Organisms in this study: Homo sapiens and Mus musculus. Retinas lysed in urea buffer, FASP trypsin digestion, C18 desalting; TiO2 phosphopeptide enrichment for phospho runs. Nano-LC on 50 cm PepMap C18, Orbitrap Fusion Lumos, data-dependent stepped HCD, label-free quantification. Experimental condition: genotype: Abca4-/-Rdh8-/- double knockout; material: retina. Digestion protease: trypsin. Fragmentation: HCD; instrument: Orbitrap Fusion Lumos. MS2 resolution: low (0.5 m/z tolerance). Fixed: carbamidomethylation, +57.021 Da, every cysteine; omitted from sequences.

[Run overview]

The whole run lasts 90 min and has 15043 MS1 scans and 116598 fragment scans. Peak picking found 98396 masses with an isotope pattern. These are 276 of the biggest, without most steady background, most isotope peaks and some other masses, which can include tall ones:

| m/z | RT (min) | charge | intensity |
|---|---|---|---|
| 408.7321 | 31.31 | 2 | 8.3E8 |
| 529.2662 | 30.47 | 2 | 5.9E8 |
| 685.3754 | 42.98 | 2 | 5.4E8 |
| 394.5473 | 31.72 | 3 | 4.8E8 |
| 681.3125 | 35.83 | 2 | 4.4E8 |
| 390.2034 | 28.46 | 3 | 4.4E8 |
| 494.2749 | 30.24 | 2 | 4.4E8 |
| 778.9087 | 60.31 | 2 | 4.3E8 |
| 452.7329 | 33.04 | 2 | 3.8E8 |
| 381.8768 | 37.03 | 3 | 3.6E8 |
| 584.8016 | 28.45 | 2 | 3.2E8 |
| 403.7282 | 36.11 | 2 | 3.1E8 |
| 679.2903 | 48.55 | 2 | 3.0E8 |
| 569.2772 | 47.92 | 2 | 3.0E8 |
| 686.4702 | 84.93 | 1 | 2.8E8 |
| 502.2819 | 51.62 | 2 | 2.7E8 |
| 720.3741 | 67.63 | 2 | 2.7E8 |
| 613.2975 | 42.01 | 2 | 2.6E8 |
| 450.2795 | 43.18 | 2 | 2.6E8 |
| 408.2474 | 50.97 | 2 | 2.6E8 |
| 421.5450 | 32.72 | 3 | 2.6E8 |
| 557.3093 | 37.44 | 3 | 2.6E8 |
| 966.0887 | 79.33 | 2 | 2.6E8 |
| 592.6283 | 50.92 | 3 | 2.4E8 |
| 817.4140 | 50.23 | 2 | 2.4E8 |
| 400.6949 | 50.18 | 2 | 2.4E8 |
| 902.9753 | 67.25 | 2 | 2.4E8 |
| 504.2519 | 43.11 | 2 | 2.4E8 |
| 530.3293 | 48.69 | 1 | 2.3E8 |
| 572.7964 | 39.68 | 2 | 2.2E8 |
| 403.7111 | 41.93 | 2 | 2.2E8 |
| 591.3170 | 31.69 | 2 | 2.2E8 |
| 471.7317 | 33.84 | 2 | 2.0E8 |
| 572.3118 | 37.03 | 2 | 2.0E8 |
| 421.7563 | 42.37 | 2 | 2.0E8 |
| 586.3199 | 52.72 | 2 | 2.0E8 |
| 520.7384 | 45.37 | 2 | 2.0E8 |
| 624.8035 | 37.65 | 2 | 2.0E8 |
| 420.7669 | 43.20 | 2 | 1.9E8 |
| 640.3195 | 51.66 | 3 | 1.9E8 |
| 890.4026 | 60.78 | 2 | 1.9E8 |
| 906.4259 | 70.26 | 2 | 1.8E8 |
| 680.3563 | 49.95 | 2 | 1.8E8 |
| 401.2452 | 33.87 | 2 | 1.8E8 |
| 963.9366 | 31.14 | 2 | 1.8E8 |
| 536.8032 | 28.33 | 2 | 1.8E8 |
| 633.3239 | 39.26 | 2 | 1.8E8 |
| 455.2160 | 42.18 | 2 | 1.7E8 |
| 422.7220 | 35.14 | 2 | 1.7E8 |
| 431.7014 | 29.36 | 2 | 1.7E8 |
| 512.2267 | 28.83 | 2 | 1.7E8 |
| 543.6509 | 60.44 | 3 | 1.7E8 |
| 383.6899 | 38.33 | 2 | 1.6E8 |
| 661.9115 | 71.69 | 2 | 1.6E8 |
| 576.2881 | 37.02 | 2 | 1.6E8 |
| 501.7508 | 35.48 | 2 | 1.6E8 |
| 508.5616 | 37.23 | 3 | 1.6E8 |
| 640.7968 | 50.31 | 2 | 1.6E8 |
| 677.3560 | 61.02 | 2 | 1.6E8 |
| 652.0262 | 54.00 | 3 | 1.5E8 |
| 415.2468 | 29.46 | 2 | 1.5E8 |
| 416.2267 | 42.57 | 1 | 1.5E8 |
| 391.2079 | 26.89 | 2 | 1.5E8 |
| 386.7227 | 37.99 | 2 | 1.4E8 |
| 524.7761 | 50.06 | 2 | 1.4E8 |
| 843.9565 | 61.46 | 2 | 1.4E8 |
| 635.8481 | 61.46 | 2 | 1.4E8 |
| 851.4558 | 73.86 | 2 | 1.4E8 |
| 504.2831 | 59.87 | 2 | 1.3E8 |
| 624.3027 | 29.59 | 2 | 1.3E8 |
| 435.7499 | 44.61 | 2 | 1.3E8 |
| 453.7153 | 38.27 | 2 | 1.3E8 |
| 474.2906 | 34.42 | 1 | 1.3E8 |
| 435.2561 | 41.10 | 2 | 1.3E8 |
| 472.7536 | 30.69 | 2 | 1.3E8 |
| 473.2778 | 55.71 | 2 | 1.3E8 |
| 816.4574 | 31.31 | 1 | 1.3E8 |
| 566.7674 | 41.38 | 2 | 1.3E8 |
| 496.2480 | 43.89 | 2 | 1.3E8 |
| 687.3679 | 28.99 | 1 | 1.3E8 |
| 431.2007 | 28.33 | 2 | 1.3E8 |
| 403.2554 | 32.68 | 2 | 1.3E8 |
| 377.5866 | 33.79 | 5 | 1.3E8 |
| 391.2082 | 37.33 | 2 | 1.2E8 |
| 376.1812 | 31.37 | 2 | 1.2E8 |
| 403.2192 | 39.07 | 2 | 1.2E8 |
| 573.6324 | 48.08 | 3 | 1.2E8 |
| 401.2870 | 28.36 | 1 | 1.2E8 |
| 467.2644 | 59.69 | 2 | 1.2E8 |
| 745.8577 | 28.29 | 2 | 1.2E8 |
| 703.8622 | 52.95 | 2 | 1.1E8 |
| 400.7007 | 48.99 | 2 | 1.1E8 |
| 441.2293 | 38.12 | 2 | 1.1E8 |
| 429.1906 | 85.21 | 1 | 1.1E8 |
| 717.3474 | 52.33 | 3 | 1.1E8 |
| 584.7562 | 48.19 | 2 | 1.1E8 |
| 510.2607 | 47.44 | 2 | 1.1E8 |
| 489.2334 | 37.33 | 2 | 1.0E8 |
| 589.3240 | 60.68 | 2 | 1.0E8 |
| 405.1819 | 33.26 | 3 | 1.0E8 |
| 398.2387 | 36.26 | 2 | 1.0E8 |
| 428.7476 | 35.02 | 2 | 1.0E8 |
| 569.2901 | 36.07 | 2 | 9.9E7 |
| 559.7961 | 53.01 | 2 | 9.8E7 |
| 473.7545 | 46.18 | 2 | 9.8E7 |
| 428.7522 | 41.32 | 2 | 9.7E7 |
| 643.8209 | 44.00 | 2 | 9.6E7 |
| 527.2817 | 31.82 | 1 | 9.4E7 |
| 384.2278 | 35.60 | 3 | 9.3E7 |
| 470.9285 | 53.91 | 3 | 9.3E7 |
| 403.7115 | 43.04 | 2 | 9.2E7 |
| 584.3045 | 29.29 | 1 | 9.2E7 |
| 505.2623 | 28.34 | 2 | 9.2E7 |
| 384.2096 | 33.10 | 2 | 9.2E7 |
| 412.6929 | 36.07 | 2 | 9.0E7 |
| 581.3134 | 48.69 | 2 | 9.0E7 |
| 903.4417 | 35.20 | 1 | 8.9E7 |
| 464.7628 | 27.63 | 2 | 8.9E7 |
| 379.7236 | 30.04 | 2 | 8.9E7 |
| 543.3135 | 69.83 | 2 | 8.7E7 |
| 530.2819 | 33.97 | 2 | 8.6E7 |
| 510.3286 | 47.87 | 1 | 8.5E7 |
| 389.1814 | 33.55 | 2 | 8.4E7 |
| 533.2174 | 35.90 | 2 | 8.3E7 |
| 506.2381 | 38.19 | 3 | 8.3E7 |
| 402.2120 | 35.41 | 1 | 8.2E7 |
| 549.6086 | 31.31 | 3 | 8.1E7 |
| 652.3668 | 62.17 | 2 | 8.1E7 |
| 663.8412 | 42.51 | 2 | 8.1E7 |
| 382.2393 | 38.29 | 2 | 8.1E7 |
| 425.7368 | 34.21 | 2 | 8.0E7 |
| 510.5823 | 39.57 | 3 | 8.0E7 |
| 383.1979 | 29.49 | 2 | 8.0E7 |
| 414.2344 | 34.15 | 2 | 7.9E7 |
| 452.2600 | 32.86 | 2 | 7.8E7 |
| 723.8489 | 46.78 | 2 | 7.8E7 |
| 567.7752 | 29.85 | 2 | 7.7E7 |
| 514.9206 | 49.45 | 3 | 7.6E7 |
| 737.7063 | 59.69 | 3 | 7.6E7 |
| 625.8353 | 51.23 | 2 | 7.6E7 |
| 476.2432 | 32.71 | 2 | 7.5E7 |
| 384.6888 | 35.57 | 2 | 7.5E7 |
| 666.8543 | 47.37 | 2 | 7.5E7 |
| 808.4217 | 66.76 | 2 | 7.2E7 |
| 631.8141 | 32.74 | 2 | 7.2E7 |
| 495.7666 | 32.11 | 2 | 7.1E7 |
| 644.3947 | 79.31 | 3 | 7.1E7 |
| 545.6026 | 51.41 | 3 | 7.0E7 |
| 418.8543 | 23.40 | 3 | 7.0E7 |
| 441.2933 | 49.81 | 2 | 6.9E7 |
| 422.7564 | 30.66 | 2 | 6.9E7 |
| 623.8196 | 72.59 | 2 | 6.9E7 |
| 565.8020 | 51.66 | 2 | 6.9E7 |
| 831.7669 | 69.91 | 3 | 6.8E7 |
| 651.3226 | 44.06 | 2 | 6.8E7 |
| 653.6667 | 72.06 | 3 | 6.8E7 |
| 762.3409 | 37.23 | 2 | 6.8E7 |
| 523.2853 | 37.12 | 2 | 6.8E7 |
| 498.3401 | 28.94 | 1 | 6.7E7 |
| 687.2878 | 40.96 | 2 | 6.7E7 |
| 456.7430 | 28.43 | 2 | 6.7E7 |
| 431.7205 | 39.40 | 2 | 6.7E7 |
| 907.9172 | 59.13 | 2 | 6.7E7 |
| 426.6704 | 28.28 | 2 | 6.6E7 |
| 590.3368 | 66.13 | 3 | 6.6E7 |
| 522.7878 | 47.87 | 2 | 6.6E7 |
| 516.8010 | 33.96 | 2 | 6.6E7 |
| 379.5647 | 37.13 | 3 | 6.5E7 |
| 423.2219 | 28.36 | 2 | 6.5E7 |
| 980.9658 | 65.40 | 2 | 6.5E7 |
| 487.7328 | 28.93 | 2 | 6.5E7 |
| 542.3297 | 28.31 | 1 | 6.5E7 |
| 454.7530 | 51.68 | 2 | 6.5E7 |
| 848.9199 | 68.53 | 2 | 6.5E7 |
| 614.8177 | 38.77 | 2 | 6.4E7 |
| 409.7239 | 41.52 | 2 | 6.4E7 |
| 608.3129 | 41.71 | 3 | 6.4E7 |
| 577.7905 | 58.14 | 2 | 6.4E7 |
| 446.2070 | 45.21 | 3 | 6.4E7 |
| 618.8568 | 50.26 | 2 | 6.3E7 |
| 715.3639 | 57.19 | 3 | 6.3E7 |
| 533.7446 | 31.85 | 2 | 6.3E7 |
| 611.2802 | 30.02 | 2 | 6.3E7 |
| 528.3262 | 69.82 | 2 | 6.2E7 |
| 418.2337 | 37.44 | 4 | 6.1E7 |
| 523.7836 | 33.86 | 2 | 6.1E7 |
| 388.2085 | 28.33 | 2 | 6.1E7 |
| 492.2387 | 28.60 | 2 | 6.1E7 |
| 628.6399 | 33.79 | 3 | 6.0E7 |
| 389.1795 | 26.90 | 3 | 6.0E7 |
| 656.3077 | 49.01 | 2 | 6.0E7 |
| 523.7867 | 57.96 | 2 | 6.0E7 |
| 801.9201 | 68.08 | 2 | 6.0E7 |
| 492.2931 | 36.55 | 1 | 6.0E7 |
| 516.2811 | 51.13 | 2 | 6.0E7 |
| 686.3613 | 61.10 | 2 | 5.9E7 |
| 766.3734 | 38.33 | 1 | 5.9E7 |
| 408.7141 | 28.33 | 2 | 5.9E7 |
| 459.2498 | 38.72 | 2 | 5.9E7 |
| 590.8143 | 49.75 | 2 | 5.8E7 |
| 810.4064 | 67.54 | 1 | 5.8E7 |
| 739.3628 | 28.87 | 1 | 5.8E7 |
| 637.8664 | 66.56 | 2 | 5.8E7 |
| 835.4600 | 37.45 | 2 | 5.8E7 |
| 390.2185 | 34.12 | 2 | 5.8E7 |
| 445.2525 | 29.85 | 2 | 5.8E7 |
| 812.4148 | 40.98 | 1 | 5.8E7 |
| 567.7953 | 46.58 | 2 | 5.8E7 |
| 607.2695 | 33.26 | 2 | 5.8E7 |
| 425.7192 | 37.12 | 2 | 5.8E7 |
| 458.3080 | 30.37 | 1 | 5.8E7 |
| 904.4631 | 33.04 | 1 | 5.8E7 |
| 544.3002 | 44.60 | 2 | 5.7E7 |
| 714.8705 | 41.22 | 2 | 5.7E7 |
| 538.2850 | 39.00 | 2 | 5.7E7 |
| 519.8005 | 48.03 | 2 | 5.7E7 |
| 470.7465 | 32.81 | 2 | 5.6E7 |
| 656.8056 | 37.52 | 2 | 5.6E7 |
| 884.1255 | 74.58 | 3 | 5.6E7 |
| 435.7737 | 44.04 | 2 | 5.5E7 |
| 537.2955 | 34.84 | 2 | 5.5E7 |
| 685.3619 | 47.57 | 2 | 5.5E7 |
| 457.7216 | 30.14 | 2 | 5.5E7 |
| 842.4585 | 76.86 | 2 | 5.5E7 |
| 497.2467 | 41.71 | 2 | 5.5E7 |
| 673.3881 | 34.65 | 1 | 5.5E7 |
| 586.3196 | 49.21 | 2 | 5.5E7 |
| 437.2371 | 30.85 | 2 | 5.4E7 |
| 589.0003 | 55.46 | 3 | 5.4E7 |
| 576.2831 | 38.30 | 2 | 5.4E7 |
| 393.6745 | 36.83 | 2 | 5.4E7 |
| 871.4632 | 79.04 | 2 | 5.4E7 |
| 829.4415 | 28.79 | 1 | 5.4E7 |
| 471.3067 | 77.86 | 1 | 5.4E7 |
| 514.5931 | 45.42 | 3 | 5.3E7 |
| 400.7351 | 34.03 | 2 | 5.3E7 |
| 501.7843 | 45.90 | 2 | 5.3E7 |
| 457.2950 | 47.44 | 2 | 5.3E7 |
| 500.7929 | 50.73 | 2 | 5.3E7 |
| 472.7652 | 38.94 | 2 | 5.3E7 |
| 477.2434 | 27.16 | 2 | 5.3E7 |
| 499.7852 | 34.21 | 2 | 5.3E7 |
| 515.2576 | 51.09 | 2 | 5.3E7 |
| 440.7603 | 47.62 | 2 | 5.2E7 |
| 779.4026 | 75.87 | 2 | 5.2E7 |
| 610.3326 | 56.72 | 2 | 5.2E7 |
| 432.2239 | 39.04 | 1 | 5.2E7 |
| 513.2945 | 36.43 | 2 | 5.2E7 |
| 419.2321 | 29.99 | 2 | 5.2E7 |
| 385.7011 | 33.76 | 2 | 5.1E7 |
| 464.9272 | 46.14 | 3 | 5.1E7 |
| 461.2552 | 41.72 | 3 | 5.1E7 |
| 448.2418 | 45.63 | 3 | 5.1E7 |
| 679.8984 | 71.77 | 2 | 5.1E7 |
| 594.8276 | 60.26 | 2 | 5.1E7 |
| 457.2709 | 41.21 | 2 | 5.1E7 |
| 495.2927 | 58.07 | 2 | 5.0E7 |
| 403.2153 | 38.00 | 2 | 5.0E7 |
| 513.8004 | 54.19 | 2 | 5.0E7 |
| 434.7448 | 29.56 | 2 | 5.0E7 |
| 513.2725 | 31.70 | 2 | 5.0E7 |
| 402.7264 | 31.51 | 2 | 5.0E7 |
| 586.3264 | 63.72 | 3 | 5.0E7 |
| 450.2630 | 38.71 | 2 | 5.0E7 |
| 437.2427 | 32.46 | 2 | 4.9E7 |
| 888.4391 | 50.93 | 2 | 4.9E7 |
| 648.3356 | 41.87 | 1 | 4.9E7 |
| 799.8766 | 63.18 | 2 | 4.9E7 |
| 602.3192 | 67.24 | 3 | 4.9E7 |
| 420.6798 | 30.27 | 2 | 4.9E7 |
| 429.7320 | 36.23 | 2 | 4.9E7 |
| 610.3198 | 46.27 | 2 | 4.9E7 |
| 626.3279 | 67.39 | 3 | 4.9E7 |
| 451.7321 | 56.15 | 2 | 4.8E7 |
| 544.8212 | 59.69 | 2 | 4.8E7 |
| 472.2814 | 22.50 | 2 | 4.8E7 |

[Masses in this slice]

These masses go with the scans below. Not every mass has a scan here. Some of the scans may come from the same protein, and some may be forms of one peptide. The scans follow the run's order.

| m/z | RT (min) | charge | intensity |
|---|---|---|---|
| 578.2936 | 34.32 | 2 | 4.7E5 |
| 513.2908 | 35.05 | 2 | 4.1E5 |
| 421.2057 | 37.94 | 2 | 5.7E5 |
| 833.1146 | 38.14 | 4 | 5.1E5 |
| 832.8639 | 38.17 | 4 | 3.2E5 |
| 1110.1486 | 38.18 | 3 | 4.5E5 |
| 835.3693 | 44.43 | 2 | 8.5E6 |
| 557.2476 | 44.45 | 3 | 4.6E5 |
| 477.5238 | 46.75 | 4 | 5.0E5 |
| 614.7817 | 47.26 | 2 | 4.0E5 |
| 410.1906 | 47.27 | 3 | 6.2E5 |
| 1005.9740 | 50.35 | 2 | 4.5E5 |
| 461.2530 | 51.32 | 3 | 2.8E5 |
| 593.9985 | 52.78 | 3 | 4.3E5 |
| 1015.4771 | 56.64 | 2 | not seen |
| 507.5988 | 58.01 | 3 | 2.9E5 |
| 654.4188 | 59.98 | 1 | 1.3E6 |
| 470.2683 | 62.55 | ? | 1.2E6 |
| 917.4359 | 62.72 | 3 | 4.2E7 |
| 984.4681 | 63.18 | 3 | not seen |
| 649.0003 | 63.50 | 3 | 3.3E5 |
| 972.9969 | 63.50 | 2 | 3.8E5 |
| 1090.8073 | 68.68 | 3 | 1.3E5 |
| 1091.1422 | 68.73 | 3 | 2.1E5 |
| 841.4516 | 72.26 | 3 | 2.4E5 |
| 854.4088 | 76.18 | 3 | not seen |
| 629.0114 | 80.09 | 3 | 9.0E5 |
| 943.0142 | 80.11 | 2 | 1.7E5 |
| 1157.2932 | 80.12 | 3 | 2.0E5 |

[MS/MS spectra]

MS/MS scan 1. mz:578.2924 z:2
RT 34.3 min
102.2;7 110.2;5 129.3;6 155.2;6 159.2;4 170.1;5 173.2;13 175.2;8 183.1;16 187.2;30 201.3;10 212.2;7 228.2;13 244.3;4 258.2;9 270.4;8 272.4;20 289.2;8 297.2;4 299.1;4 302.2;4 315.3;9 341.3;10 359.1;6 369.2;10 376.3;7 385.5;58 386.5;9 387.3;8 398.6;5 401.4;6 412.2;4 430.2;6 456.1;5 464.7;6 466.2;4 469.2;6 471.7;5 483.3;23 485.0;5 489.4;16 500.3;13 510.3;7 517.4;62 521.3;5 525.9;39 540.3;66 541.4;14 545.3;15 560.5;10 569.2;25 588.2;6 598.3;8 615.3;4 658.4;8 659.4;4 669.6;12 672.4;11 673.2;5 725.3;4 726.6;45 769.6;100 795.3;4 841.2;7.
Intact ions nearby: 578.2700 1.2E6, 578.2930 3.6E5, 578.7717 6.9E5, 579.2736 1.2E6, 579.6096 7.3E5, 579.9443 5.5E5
Sequence: RASPQDDAAPK, probability 60%
From: Peroxynitrite isomerase THAP4 (Thap4, Q6P3Z3), if the peptide is right
Interpreted peaks: 540.3 [b5] | 569.2 [precursor-18(2+)] | 483.3 [y5-18] | 541.4 [b5 iso1] | 500.3 [y10(2+)] | 228.2 [b2] | 315.3 [y3 or b3] | 598.3 [y6-18] | 244.3 [y2]

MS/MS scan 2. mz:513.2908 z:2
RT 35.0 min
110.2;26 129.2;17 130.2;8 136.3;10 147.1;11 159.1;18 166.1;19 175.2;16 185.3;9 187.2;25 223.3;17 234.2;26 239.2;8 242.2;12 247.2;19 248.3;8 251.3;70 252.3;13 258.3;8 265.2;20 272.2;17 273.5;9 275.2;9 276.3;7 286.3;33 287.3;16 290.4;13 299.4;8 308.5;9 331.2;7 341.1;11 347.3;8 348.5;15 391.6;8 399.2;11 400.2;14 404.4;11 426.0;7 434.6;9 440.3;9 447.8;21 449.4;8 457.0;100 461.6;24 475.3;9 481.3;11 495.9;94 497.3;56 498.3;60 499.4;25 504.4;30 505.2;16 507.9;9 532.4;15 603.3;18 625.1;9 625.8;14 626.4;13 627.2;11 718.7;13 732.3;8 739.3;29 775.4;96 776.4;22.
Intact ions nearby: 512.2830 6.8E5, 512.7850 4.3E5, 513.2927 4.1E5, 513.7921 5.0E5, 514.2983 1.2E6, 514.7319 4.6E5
Sequence: LHGTSILER, probability 90%
From: Cone cGMP-specific 3',5'-cyclic phosphodiesterase subunit alpha' (Pde6c, Q91ZQ1)
Interpreted peaks: 457.0 [y8(2+)] | 775.4 [y7] | 251.3 [b2] | 504.4 [precursor-18(2+)] | 110.2 [H immonium] | 776.4 [y7 iso1] | 175.2 [y1] | 400.2 [y3-17] | 399.2 [y3-18]

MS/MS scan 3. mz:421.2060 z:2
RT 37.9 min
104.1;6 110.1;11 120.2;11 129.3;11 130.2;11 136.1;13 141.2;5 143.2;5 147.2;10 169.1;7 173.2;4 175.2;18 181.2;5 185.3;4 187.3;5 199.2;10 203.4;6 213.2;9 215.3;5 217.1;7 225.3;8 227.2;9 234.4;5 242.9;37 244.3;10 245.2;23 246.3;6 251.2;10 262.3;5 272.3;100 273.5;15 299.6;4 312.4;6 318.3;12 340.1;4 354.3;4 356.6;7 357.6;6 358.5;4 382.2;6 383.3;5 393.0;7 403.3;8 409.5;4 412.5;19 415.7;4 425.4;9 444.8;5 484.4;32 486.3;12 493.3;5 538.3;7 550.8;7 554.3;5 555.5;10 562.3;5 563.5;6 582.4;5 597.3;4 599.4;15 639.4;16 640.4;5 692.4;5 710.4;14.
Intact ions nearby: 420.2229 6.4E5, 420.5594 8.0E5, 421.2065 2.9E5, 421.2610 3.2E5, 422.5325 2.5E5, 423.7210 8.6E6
Sequence: EDLPDPR, probability 90%
From: Cone cGMP-specific 3',5'-cyclic phosphodiesterase subunit alpha' (Pde6c, Q91ZQ1)
Interpreted peaks: 272.3 [y2] | 242.9 [y4(2+)] | 484.4 [y4] | 245.2 [b2] | 412.5 [precursor-18(2+)] | 175.2 [y1] | 227.2 [b2-18] | 217.1 [a2]

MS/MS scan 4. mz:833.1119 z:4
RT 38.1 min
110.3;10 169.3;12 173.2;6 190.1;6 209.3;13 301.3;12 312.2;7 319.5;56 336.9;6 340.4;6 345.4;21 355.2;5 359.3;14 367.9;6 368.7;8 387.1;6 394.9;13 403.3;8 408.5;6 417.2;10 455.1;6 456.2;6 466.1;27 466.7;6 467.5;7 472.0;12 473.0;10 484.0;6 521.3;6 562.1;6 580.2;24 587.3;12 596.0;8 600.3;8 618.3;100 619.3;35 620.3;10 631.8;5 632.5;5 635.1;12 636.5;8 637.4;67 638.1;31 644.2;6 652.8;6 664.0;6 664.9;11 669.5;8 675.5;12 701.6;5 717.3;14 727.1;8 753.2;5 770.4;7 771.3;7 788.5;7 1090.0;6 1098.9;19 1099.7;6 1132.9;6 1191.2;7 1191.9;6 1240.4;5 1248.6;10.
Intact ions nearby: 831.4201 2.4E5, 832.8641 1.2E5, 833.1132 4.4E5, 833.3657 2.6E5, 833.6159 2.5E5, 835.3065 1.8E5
Sequence: HAEQNGPVDGQGDNPGSQAAEHGADTAVPSDGDK at M+1, probability 30% or HAEQNGPVDGQGDN[+0.9840]PGSQAAEHGADTAVPSDGDK, probability 30% or HAEQNGPVDGQGDNPGSQ[+0.9840]AAEHGADTAVPSDGDK, probability 20% or HAEQNGPVDGQ[+0.9840]GDNPGSQAAEHGADTAVPSDGDK, probability 5%
From: Heat shock 70 kDa protein 4 (Hspa4, Q61316)
Interpreted peaks, taking the likeliest candidate: 618.3 [y6] | 637.4 [b6] | 319.5 [b6(2+) or y3] | 619.3 [y6 iso1] | 466.1 [b4] | 580.2 [b5] | 1098.9 [b22(2+) or y23(2+)] | 359.3 [y7(2+)] | 717.3 [y7] | 394.9 [y8(2+)] | 209.3 [b2] | 675.5 [y21(3+)] | 417.2 [b8(2+) or y4-17] | 1248.6 [y26(2+)] | 600.3 [y6-18] | 596.0 [b12(2+)] | 1191.2 [y25(2+)] | 788.5 [y8] | 770.4 [y8-18] | 521.3 [y5] | 367.9 [b7(2+)]

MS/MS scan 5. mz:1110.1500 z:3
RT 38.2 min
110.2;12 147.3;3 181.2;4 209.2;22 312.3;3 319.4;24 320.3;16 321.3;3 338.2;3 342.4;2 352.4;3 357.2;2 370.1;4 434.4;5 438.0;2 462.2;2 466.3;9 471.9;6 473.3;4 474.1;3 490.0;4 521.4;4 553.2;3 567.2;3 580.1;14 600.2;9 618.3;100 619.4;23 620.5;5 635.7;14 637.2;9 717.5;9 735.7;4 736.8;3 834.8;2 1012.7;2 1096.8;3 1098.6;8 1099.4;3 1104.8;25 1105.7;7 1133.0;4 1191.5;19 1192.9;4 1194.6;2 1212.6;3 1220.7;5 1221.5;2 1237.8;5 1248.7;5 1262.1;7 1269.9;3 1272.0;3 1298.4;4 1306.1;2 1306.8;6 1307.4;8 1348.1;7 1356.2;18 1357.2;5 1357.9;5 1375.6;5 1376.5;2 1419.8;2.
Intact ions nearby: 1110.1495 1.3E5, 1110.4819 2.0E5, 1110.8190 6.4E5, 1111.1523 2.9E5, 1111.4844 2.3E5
Sequence: HAEQNGPVDGQGDNPGSQAAEHGADTAVPSDGDK, probability 99%
From: Heat shock 70 kDa protein 4 (Hspa4, Q61316)
Interpreted peaks: 618.3 [y6] | 319.4 [y3 or b6(2+)] | 209.2 [b2] | 1191.5 [y25(2+)] | 1356.2 [b28(2+)] | 580.1 [b5 or y18-18(3+)] | 635.7 [y13(2+)] | 110.2 [H immonium] | 637.2 [b6] | 717.5 [y7] | 466.3 [b4] | 600.2 [y6-18] | 1098.6 [y23(2+)] | 1306.8 [b27(2+)] | 434.4 [y4] | 1220.7 [b25(2+)] | 1248.7 [y26(2+)] | 181.2 [a2] | 521.4 [y5] | 338.2 [b3] | 147.3 [y1] | 1419.8 [b14] | 1012.7 [y21(2+)]

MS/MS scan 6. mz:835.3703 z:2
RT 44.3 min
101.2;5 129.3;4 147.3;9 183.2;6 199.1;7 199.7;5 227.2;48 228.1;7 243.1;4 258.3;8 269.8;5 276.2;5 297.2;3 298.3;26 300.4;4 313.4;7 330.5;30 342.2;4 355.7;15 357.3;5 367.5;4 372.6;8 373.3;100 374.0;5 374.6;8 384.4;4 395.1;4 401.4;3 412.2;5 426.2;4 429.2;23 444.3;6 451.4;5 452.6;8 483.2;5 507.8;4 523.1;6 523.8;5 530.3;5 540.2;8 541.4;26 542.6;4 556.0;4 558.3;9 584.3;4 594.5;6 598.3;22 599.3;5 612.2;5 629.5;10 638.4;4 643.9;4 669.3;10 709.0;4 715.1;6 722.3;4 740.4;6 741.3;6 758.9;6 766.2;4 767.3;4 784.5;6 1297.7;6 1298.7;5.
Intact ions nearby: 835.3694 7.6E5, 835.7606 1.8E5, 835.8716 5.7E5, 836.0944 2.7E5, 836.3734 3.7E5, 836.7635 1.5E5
Sequence: SNQVEAEGADAGPAPEAG, probability 99%
From: Peripherin-2 (Prph2, P15499)
Interpreted peaks: 373.3 [y4] | 330.5 [b3] | 541.4 [y6 or b5-17] | 429.2 [b4] | 598.3 [y7] | 669.3 [y8] | 629.5 [b6] | 558.3 [b5] | 147.3 [y2] | 258.3 [y3-18] | 540.2 [b5-18] | 740.4 [b7-18] | 444.3 [y5] | 1297.7 [b14] | 784.5 [y9] | 599.3 [y7 iso1] | 1298.7 [b14 iso1] | 276.2 [y3] | 530.3 [a5] | 412.2 [b4-17] | 612.2 [b6-17] | 426.2 [y5-18] | 401.4 [a4]

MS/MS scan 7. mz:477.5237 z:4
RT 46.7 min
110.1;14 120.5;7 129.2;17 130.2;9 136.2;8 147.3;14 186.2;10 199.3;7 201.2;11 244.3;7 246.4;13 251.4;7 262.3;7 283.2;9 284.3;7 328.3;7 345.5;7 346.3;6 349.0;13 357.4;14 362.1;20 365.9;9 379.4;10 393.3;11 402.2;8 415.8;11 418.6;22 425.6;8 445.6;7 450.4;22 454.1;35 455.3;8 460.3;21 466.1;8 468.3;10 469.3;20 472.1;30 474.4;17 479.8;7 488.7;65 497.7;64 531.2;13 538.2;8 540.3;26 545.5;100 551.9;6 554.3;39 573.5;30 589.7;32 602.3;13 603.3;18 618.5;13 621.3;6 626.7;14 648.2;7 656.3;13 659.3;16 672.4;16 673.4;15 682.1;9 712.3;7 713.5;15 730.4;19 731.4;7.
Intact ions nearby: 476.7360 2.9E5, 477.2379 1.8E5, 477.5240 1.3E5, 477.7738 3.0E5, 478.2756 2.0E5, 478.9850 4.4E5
Sequence: KGNTALHIASLAGQAEVVK, probability 99%
From: Ankyrin-2 (Ank2, Q8C8R3) (or a close relative)
Interpreted peaks: 545.5 [y5] | 497.7 [b10(2+)] | 554.3 [b11(2+)] | 454.1 [b9(2+)] | 589.7 [b12(2+)] | 472.1 [b5] | 418.6 [b8(2+)] | 730.4 [y7] | 474.4 [y4] | 129.2 [y1-18] | 713.5 [y7-17] | 110.1 [H immonium] | 147.3 [y1] | 246.4 [y2] | 201.2 [b4(2+)] | 186.2 [b2] | 365.9 [y7(2+)] | 283.2 [b3-17] | 682.1 [b14(2+)] | 345.5 [y3] | 731.4 [y7 iso1]

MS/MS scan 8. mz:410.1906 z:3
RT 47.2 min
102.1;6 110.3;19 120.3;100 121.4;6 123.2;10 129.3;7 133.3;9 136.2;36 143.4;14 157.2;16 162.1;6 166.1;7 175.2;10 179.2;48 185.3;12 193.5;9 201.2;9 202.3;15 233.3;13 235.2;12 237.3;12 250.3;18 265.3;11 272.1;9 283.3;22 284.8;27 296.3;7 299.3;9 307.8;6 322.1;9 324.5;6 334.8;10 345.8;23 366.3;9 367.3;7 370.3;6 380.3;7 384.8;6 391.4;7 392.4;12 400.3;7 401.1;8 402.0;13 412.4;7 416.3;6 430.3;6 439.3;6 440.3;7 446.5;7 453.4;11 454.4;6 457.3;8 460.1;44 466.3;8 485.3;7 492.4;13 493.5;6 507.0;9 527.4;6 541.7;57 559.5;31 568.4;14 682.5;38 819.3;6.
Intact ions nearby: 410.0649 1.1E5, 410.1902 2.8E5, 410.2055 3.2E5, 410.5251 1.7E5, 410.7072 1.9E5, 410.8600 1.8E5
Sequence: FYVHNDMFR, probability 90%
From: Ras GTPase-activating protein-binding protein 2 (G3bp2, P97379)
Interpreted peaks: 120.3 [F immonium] | 541.7 [y8(2+)] | 460.1 [y7(2+)] | 682.5 [y5] | 136.2 [Y immonium] | 284.8 [y4(2+)] | 283.3 [a2] | 110.3 [H immonium] | 157.2 [y1-18] | 568.4 [y4] | 453.4 [y3] | 265.3 [b4-18(2+)] | 175.2 [y1] | 819.3 [y6]

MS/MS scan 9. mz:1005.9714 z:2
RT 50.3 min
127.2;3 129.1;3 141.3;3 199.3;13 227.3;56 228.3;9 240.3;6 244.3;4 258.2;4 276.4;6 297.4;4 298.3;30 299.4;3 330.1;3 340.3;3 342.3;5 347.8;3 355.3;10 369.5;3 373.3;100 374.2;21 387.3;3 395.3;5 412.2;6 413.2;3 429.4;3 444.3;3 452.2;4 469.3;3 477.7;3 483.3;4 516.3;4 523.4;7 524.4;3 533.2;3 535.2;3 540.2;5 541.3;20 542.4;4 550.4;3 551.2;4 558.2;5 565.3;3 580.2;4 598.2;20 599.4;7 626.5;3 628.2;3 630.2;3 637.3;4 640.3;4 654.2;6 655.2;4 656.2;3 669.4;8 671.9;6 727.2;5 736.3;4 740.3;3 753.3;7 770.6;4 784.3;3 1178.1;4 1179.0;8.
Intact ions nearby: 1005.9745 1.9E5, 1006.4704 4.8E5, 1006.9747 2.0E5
Relative to scan 6, the neutral mass is about 341.20 Da heavier. The peaks in common include scan 6's y4, y5, y7 and y8. Shifted by that mass: scan 6's b4 to 770.6 (b7 here).
Sequence: LGK[+43.0058]SNQVEAEGADAGPAPEAG, probability 85%
From: Peripherin-2 (Prph2, P15499)
Interpreted peaks: 373.3 [y4] | 374.2 [y4 iso1] | 541.3 [y6] | 598.2 [y7] | 355.3 [y4-18] | 669.4 [y8] | 599.4 [y7 iso1] | 523.4 [y6-18] | 753.3 [b7-17] | 412.2 [b4-17] | 342.3 [b3] | 542.4 [y6 iso1] | 258.2 [y3-18] | 770.6 [b7] | 444.3 [y5] | 429.4 [b4] | 129.1 [y2-18] | 524.4 [y6-18 iso1]

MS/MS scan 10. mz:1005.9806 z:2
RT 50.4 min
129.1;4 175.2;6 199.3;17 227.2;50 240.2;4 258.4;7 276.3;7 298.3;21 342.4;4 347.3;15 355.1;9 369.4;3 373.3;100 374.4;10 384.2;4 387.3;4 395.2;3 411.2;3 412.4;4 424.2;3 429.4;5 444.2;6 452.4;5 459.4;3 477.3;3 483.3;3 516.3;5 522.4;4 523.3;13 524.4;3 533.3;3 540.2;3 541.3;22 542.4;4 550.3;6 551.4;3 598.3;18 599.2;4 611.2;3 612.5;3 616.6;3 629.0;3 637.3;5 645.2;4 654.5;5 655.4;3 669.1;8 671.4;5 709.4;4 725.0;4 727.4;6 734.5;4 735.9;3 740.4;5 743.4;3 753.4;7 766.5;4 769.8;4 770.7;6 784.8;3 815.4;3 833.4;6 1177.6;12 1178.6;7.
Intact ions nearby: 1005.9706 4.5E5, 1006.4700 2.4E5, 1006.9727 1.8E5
The same precursor as scan 9 and at about the same time. The peaks in common include scan 9's b3, b4, b7, y4, y5, y6, y7 and y8.
Sequence: LGK[+43.0058]SNQVEAEGADAGPAPEAG, probability 85%
From: Peripherin-2 (Prph2, P15499)
Interpreted peaks: 373.3 [y4] | 541.3 [y6] | 598.3 [y7] | 523.3 [y6-18] | 374.4 [y4 iso1] | 355.1 [y4-18] | 669.1 [y8] | 753.4 [b7-17] | 276.3 [y3] | 444.2 [y5] | 770.7 [b7] | 429.4 [b4] | 654.5 [b6-17] | 671.4 [b6] | 412.4 [b4-17] | 766.5 [y9-18] | 599.2 [y7 iso1] | 342.4 [b3] | 129.1 [y2-18] | 542.4 [y6 iso1] | 411.2 [b4-18] | 524.4 [y6-18 iso1]

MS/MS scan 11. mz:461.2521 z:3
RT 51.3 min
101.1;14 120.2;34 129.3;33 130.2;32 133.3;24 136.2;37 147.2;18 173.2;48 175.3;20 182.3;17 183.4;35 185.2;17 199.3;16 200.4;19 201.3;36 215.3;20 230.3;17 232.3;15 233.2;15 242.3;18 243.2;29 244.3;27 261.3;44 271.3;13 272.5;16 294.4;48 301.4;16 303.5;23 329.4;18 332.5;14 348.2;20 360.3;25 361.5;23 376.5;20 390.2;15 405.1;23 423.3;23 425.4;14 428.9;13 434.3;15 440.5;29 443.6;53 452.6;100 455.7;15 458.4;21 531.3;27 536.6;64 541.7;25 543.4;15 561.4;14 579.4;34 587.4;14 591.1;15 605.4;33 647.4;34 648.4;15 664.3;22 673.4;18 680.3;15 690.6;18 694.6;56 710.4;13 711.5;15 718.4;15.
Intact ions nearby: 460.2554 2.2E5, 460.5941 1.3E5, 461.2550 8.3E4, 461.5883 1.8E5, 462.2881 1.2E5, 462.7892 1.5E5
Sequence: KTIDM[+15.9949]LQIEFK, probability 99%
From: Peripherin-2 (Prph2, P15499)
Interpreted peaks: 536.6 [y4] | 294.4 [y2] | 120.2 [F immonium] | 605.4 [b5] | 129.3 [y1-18] | 303.5 [b5(2+)] | 423.3 [y3] | 458.4 [b4] | 147.2 [y1] | 230.3 [b2] | 455.7 [precursor-18(3+)]

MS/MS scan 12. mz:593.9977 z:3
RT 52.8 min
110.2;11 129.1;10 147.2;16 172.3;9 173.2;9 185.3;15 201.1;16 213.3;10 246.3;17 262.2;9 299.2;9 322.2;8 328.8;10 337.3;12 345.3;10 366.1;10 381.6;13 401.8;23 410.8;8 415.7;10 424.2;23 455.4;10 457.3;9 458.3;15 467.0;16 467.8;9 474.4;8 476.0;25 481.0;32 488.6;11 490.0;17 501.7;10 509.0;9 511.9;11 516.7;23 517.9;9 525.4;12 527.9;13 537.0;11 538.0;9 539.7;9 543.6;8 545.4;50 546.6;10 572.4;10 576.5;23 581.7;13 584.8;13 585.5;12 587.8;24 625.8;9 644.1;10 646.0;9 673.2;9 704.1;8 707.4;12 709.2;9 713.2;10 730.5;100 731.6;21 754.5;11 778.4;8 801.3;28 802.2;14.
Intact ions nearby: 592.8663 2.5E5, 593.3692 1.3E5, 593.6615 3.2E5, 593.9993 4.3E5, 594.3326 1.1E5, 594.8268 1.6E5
Sequence: GNTALHIASLAGQAEVVK at M+1, probability 90%
From: Ankyrin-2 (Ank2, Q8C8R3) (or a close relative)
Interpreted peaks: 730.5 [y7] | 545.4 [y5] | 481.0 [b10-18(2+)] | 587.8 [precursor-18(3+)] | 731.6 [y7 iso1] | 246.3 [y2] | 490.0 [b10(2+)] | 147.2 [y1] | 707.4 [b7] | 525.4 [b11(2+)] | 537.0 [y11(2+) or y16(3+)] | 110.2 [H immonium] | 345.3 [y3] | 457.3 [b5] | 172.3 [b2] | 778.4 [b8] | 474.4 [y4]

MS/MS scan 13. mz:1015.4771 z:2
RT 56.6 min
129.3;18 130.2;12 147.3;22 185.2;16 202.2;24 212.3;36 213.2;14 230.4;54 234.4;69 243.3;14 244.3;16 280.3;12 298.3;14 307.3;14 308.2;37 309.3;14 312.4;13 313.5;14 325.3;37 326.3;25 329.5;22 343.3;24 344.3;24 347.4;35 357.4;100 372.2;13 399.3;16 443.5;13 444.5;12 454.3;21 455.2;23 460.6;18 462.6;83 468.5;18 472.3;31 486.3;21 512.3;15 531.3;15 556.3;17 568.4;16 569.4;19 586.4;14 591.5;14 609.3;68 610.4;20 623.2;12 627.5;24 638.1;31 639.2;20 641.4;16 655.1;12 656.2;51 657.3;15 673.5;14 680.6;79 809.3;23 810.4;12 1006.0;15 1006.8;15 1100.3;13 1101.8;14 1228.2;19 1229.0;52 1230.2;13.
Sequence: QTIENSQGAYQEAFDISK at M+1, probability 80% or QTIENSQ[+0.9840]GAYQEAFDISK, probability 5%
From: 14-3-3 protein theta (Ywhaq, P68254)
Interpreted peaks, taking the likeliest candidate: 462.6 [y4] | 680.6 [y6] | 234.4 [y2] | 609.3 [y5] | 230.4 [b2] | 1229.0 [y11] | 325.3 [b3-18] | 212.3 [b2-18] | 347.4 [y3] | 472.3 [b4] | 202.2 [a2] | 343.3 [b3] | 147.3 [y1] | 329.5 [y3-18] | 454.3 [b4-18] | 610.4 [y5 iso1] | 569.4 [b5-17] | 129.3 [y1-18] | 568.4 [b5-18] | 1006.0 [precursor-18(2+)] | 586.4 [b5] | 673.5 [b6] | 591.5 [y5-18]

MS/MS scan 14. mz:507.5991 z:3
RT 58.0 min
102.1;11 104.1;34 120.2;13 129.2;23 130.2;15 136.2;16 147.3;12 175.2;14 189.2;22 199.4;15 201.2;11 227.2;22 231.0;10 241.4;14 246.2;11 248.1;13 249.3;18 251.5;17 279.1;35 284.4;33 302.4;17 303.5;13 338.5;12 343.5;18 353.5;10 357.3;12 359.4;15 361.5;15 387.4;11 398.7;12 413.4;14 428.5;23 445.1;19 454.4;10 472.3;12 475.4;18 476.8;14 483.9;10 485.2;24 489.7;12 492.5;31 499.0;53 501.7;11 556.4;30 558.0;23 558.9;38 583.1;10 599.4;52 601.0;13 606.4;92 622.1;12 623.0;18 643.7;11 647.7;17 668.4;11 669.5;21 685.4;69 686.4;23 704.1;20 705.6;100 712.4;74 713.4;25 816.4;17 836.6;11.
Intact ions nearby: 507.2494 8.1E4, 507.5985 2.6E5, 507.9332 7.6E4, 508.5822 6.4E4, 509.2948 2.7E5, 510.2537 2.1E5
Sequence: KDIAQEMVMNLTK, probability 99%
From: Cone cGMP-specific 3',5'-cyclic phosphodiesterase subunit alpha' (Pde6c, Q91ZQ1)
Interpreted peaks: 705.6 [y6] | 606.4 [y5] | 685.4 [b6] | 279.1 [b5(2+)] | 104.1 [M immonium] | 556.4 [b5] | 129.2 [y1-18] | 686.4 [b6 iso1] | 227.2 [b2-17] | 343.5 [b6(2+)] | 475.4 [y4] | 361.5 [y3] | 357.3 [b3] | 147.3 [y1] | 836.6 [y7] | 583.1 [y10(2+)] | 353.5 [y6(2+)]

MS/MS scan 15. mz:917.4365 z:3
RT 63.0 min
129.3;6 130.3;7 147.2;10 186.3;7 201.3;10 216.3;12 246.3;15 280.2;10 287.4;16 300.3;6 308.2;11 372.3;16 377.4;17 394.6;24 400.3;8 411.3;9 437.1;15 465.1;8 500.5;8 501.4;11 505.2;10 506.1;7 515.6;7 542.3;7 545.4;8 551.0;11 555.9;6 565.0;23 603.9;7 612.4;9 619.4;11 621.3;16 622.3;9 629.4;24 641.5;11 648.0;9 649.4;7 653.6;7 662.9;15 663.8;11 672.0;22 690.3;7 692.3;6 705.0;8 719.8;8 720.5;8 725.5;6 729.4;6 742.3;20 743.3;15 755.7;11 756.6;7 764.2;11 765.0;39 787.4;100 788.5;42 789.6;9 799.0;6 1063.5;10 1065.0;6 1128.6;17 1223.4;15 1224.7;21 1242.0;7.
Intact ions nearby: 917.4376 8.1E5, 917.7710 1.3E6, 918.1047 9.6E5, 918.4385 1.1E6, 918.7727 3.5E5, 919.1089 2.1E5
Sequence: AYHEQLSVAEITNACFEPANQMVK, probability 99%
From: Tubulin alpha-1A chain (Tuba1a, P68369) (or a close relative)
Interpreted peaks: 787.4 [y7] | 788.5 [y7 iso1] | 629.4 [b5] | 394.6 [y7(2+)] | 565.0 [b10(2+)] | 672.0 [b12(2+)] | 1224.7 [b11-17] | 377.4 [y3] | 1128.6 [b10] | 372.3 [b3] | 246.3 [y2] | 662.9 [b12-18(2+)] | 501.4 [b4] | 619.4 [y5] | 755.7 [y13(2+) or b14-18(2+)] | 1063.5 [y9] | 505.2 [y4] | 147.2 [y1] | 648.0 [y11(2+)] | 500.5 [b9(2+)] | 465.1 [b8(2+)] | 705.0 [y12(2+)] | 130.3 [y1-17] | 690.3 [y6] | 729.4 [b13(2+)] | 725.5 [b6-17] | 129.3 [y1-18]

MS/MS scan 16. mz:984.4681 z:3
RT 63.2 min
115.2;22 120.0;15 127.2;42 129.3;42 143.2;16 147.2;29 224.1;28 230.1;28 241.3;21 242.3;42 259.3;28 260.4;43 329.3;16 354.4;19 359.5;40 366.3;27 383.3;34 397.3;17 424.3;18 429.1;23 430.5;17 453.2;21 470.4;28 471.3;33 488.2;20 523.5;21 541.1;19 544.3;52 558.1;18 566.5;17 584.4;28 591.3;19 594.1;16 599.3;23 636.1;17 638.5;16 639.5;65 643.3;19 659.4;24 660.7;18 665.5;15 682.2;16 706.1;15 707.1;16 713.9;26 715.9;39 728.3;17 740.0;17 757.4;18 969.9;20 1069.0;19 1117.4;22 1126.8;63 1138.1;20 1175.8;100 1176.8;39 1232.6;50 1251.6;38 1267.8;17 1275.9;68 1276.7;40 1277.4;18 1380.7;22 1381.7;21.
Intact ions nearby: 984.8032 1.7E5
Sequence: EEVTMQGMPQEPVNIEDGDNYSKVIK at M+1, probability 80%
From: Ankyrin-2 (Ank2, Q8C8R3), if the peptide is right
Interpreted peaks: 1232.6 [b22(2+)] | 260.4 [y2] | 129.3 [y1-18] | 242.3 [y2-18] | 359.5 [y3] | 147.2 [y1] | 259.3 [b2] | 470.4 [y4-17] | 1380.7 [y12] | 1117.4 [y20(2+)] | 241.3 [b2-18] | 1381.7 [y12 iso1] | 757.4 [b7-18] | 1267.8 [y11]

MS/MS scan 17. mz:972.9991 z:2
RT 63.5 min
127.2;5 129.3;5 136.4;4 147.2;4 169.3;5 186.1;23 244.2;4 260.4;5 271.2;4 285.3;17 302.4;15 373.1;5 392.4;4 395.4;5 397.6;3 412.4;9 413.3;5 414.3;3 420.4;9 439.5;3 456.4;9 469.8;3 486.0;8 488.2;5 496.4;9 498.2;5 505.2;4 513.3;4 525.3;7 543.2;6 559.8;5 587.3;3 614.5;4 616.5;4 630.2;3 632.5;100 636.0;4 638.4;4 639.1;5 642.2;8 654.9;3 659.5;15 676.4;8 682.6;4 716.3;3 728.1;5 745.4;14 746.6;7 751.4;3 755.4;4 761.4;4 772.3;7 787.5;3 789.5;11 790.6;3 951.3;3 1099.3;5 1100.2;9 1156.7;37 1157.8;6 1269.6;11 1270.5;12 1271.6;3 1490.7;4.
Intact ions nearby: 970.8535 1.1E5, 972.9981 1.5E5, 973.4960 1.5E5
Sequence: ANVK[+43.0058]GYLGPEQLPDCLK, probability 90%
From: Malate dehydrogenase, mitochondrial (Mdh2, P08249)
Interpreted peaks: 632.5 [y5] | 1156.7 [y10] | 186.1 [b2] | 285.3 [b3] | 659.5 [b6-17] | 745.4 [y6] | 1269.6 [y11] | 789.5 [b7] | 456.4 [b4] | 496.4 [b5-17] | 420.4 [y3] | 676.4 [b6] | 1157.8 [y10 iso1] | 260.4 [y2] | 169.3 [b2-17] | 129.3 [y1-18] | 614.5 [y5-18] | 147.2 [y1] | 761.4 [a7] | 136.4 [Y immonium] | 513.3 [b5] | 439.5 [b4-17] | 790.6 [b7 iso1]

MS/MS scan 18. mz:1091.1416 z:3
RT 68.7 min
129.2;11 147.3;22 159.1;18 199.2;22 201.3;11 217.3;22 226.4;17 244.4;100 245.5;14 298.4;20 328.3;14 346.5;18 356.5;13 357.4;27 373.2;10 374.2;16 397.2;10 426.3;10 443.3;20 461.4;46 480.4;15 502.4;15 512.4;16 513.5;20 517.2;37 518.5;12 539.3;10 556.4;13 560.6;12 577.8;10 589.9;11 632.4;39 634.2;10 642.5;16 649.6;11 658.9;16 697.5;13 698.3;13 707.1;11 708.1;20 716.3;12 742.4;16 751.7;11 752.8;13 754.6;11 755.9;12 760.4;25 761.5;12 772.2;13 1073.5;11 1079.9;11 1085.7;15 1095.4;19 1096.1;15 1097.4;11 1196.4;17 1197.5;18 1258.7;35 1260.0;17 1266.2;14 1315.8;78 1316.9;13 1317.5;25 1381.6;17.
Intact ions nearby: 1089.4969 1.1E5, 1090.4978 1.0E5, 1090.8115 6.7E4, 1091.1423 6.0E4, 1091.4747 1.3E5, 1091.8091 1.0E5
Sequence: ESESSDHPPMVSEEDISVGYSTFQDCLPK at M+1, probability 90%
From: Ankyrin-2 (Ank2, Q8C8R3)
Interpreted peaks: 244.4 [y2] | 1315.8 [y11] | 632.4 [y5] | 517.2 [y4] | 1258.7 [y10] | 357.4 [y3] | 760.4 [y6] | 217.3 [b2] | 147.3 [y1] | 199.2 [b2-18] | 708.1 [y12(2+)] | 346.5 [b3] | 226.4 [y2-18] | 642.5 [b12(2+)] | 502.4 [b5-18] | 328.3 [b3-18] | 1316.9 [y11 iso1] | 761.5 [y6 iso1] | 129.2 [y1-18] | 707.1 [b13(2+)] | 751.7 [y13(2+)]

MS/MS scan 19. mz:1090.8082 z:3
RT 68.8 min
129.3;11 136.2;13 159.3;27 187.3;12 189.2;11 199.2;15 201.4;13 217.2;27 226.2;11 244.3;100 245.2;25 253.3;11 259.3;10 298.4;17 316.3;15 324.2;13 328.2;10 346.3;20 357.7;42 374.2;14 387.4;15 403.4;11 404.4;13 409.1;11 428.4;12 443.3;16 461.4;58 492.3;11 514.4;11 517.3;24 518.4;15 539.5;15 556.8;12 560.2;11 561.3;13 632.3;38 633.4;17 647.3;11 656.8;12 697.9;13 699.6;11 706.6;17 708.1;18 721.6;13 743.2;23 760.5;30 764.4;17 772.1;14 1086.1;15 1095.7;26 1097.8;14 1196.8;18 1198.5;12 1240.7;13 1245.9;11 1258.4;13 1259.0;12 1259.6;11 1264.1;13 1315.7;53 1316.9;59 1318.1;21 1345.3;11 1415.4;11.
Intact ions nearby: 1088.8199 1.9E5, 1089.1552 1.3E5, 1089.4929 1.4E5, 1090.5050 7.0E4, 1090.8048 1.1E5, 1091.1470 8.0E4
Sequence: ESESSDHPPMVSEEDISVGYSTFQDCLPK, probability 99%
From: Ankyrin-2 (Ank2, Q8C8R3)
Interpreted peaks: 244.3 [y2] | 1315.7 [y11] | 632.3 [y5] | 760.5 [y6] | 217.2 [b2] | 1095.7 [y9] | 346.3 [b3] | 708.1 [y12(2+)] | 633.4 [y5 iso1] | 199.2 [b2-18] | 136.2 [Y immonium] | 1240.7 [y10-18] | 129.3 [y1-18] | 492.3 [a5] | 189.2 [a2] | 259.3 [y4(2+)]

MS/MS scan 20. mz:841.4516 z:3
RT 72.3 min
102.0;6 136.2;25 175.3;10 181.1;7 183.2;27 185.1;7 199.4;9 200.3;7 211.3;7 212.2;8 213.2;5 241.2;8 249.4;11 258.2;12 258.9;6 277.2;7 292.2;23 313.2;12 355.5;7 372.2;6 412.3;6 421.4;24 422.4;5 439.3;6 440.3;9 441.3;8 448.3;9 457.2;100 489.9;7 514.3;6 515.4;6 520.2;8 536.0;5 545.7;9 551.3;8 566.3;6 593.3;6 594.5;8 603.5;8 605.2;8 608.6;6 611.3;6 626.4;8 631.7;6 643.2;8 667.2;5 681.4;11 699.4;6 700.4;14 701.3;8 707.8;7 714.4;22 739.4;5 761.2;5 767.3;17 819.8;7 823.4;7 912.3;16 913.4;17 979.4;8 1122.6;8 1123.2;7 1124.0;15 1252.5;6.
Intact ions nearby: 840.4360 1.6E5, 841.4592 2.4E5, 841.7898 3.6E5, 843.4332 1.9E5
Sequence: LAQQYYLVYQEPIPTAQLVQR at M+1, probability 80%
From: Proteasome subunit alpha type-2 (Psma2, P49722), if the peptide is right
Interpreted peaks: 457.2 [y8(2+)] | 136.2 [Y immonium] | 714.4 [y6] | 767.3 [b6] | 912.3 [y8] | 700.4 [b11(2+)] | 313.2 [b3] | 258.2 [y4(2+)] | 681.4 [y12-18(2+)] | 175.3 [y1] | 979.4 [b8] | 1122.6 [y10] | 643.2 [y5] | 185.1 [b2] | 515.4 [y4]

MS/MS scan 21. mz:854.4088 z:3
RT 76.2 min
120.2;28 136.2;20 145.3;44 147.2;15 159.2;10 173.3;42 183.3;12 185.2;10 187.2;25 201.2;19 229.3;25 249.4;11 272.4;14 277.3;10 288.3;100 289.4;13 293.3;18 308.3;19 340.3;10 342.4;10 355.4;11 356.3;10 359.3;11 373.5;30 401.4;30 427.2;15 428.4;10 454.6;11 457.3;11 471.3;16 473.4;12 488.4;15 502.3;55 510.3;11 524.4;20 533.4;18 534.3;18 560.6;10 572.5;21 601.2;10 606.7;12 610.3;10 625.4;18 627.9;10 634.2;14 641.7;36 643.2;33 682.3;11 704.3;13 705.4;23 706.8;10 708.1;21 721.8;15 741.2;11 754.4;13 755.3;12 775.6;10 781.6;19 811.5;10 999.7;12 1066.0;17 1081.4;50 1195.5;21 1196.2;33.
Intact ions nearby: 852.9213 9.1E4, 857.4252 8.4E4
Sequence: TADLYEFCFSDFPITEHELVK, probability 90%
From: Cone cGMP-specific 3',5'-cyclic phosphodiesterase subunit alpha' (Pde6c, Q91ZQ1)
Interpreted peaks: 288.3 [b3] | 1081.4 [y17(2+)] | 145.3 [a2] | 173.3 [b2] | 401.4 [b4] | 120.2 [F immonium] | 229.3 [y2-17] | 1195.5 [y19(2+)] | 708.1 [y12(2+)] | 136.2 [Y immonium] | 781.6 [y13(2+)] | 625.4 [y5] | 488.4 [y4] | 147.2 [y1] | 754.4 [y6] | 999.7 [y16(2+)] | 359.3 [y3] | 342.4 [y3-17]

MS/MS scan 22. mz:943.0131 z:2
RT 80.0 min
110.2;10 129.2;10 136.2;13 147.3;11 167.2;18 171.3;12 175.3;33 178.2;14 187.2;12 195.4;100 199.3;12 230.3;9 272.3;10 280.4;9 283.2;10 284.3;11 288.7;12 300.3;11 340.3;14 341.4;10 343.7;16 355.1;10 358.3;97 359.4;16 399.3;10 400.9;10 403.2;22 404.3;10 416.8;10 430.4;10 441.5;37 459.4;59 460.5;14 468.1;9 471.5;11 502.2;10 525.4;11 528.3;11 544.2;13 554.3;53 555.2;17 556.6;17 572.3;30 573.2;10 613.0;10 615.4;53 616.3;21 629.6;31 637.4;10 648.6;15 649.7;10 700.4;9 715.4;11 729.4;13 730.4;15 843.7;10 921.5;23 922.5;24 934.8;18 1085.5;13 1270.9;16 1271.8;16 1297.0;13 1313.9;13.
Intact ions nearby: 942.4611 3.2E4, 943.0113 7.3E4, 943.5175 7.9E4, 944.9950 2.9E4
Sequence: GHYTIGK[+43.0058]EIIDLVLDR, probability 90%
From: Tubulin alpha-1A chain (Tuba1a, P68369) (or a close relative)
Interpreted peaks: 195.4 [b2] | 358.3 [b3] | 459.4 [b4] | 615.4 [y5] | 554.3 [b5-18] | 441.5 [b4-18] | 175.3 [y1] | 629.6 [b6] | 572.3 [b5] | 403.2 [y3] | 616.3 [y5 iso1] | 167.2 [a2] | 555.2 [b5-18 iso1] | 359.4 [b3 iso1] | 1270.9 [b11] | 730.4 [y6] | 460.5 [b4 iso1] | 340.3 [b3-18] | 1085.5 [y9] | 1313.9 [y11] | 136.2 [Y immonium] | 110.2 [H immonium] | 272.3 [y2-18] | 502.2 [y4] | 843.7 [y7] | 573.2 [b5 iso1]

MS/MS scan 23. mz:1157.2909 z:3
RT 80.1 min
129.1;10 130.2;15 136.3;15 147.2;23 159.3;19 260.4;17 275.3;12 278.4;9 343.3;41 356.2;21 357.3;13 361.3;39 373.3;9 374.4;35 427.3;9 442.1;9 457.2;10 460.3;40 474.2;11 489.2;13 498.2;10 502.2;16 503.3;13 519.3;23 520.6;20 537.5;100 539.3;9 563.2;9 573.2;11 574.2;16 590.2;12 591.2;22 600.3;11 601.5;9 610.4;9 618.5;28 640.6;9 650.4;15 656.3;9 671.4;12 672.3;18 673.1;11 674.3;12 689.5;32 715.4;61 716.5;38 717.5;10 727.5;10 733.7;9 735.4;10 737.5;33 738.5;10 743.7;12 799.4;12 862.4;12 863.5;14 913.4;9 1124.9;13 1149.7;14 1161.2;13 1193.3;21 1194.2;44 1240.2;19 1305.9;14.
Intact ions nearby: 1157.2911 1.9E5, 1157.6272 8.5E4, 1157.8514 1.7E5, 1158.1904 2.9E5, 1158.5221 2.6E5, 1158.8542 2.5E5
Sequence: IKQDSNLIGPEGGVLSSTVVSQVQ[+0.9840]AVFPEGALTK, probability 35% or IKQDSNLIGPEGGVLSSTVVSQVQAVFPEGALTK at M+1, probability 25% or IKQ[+0.9840]DSNLIGPEGGVLSSTVVSQVQAVFPEGALTK, probability 5% or IKQDSNLIGPEGGVLSSTVVSQ[+0.9840]VQAVFPEGALTK, probability 5%
From: Ankyrin-2 (Ank2, Q8C8R3), if the peptide is right
Interpreted peaks, taking the likeliest candidate: 715.4 [y7] | 361.3 [y3] | 618.5 [y6] | 147.2 [y1] | 130.2 [y1-17] | 489.2 [y5] | 862.4 [y8] | 799.4 [b7] | 600.3 [y6-18] | 129.1 [y1-18]

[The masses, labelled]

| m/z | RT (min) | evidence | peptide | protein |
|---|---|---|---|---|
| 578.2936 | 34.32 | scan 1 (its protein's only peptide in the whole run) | RASPQDDAAPK (uncertain) | Thap4, if the peptide is right (rests on one peptide) |
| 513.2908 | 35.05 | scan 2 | LHGTSILER | Pde6c |
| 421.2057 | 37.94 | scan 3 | EDLPDPR | Pde6c |
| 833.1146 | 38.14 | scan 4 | HAEQNGPVDGQGDNPGSQAAEHGADTAVPSDGDK at M+1 (modification uncertain) | Hspa4 |
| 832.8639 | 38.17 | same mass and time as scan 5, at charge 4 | HAEQNGPVDGQGDNPGSQAAEHGADTAVPSDGDK | Hspa4 |
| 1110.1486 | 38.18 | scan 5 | HAEQNGPVDGQGDNPGSQAAEHGADTAVPSDGDK | Hspa4 |
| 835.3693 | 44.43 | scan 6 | SNQVEAEGADAGPAPEAG | Prph2 |
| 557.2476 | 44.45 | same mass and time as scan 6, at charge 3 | SNQVEAEGADAGPAPEAG | Prph2 |
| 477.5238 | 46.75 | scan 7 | KGNTALHIASLAGQAEVVK | Ank2 (or a close relative) |
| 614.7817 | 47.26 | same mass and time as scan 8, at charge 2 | FYVHNDMFR | G3bp2 |
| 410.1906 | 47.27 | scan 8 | FYVHNDMFR | G3bp2 |
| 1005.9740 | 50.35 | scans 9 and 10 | LGK[+43.0058]SNQVEAEGADAGPAPEAG | Prph2 |
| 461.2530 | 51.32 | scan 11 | KTIDM[+15.9949]LQIEFK | Prph2 |
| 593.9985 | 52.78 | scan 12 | GNTALHIASLAGQAEVVK at M+1 | Ank2 (or a close relative) |
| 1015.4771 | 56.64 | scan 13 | QTIENSQGAYQEAFDISK at M+1 (uncertain) | Ywhaq |
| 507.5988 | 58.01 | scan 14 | KDIAQEMVMNLTK | Pde6c |
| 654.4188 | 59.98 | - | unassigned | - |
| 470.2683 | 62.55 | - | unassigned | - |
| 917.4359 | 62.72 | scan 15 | AYHEQLSVAEITNACFEPANQMVK | Tuba1a (or a close relative) |
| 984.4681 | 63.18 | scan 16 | EEVTMQGMPQEPVNIEDGDNYSKVIK at M+1 (uncertain) | Ank2, if the peptide is right |
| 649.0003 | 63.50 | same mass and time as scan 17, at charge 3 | ANVK[+43.0058]GYLGPEQLPDCLK | Mdh2 |
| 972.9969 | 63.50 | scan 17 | ANVK[+43.0058]GYLGPEQLPDCLK | Mdh2 |
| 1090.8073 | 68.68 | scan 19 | ESESSDHPPMVSEEDISVGYSTFQDCLPK | Ank2 |
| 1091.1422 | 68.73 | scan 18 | ESESSDHPPMVSEEDISVGYSTFQDCLPK at M+1 | Ank2 |
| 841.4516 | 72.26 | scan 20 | LAQQYYLVYQEPIPTAQLVQR at M+1 (uncertain) | Psma2, if the peptide is right |
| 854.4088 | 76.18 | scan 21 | TADLYEFCFSDFPITEHELVK | Pde6c |
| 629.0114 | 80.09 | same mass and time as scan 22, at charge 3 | GHYTIGK[+43.0058]EIIDLVLDR | Tuba1a (or a close relative) |
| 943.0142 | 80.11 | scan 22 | GHYTIGK[+43.0058]EIIDLVLDR | Tuba1a (or a close relative) |
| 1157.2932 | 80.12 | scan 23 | IKQDSNLIGPEGGVLSSTVVSQVQ[+0.9840]AVFPEGALTK (only a guess) | Ank2, if the peptide is right |

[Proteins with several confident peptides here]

- Scans 2, 3, 14 and 21: 4 peptides of Cone cGMP-specific 3',5'-cyclic phosphodiesterase subunit alpha' (Pde6c, Q91ZQ1). These scans cover residues 449-461, 496-523 and 624-632 of its 861 residues.
- Scans 6, 9, 10 and 11: 3 peptides of Peripherin-2 (Prph2, P15499). These scans cover residues 154-164 and 326-346 of its 346 residues.
- Scans 7, 12, 18 and 19: 3 peptides of Ankyrin-2 (Ank2, Q8C8R3). These scans cover residues 96-114 and 3653-3681 of its 3898 residues. 2 of the peptides could also come from a close relative. Scans 16 and 23 may belong here too.
- Scans 15 and 22: 2 peptides of Tubulin alpha-1A chain (Tuba1a, P68369). These scans cover residues 106-121 and 281-304 of its 451 residues. Each could also come from a close relative.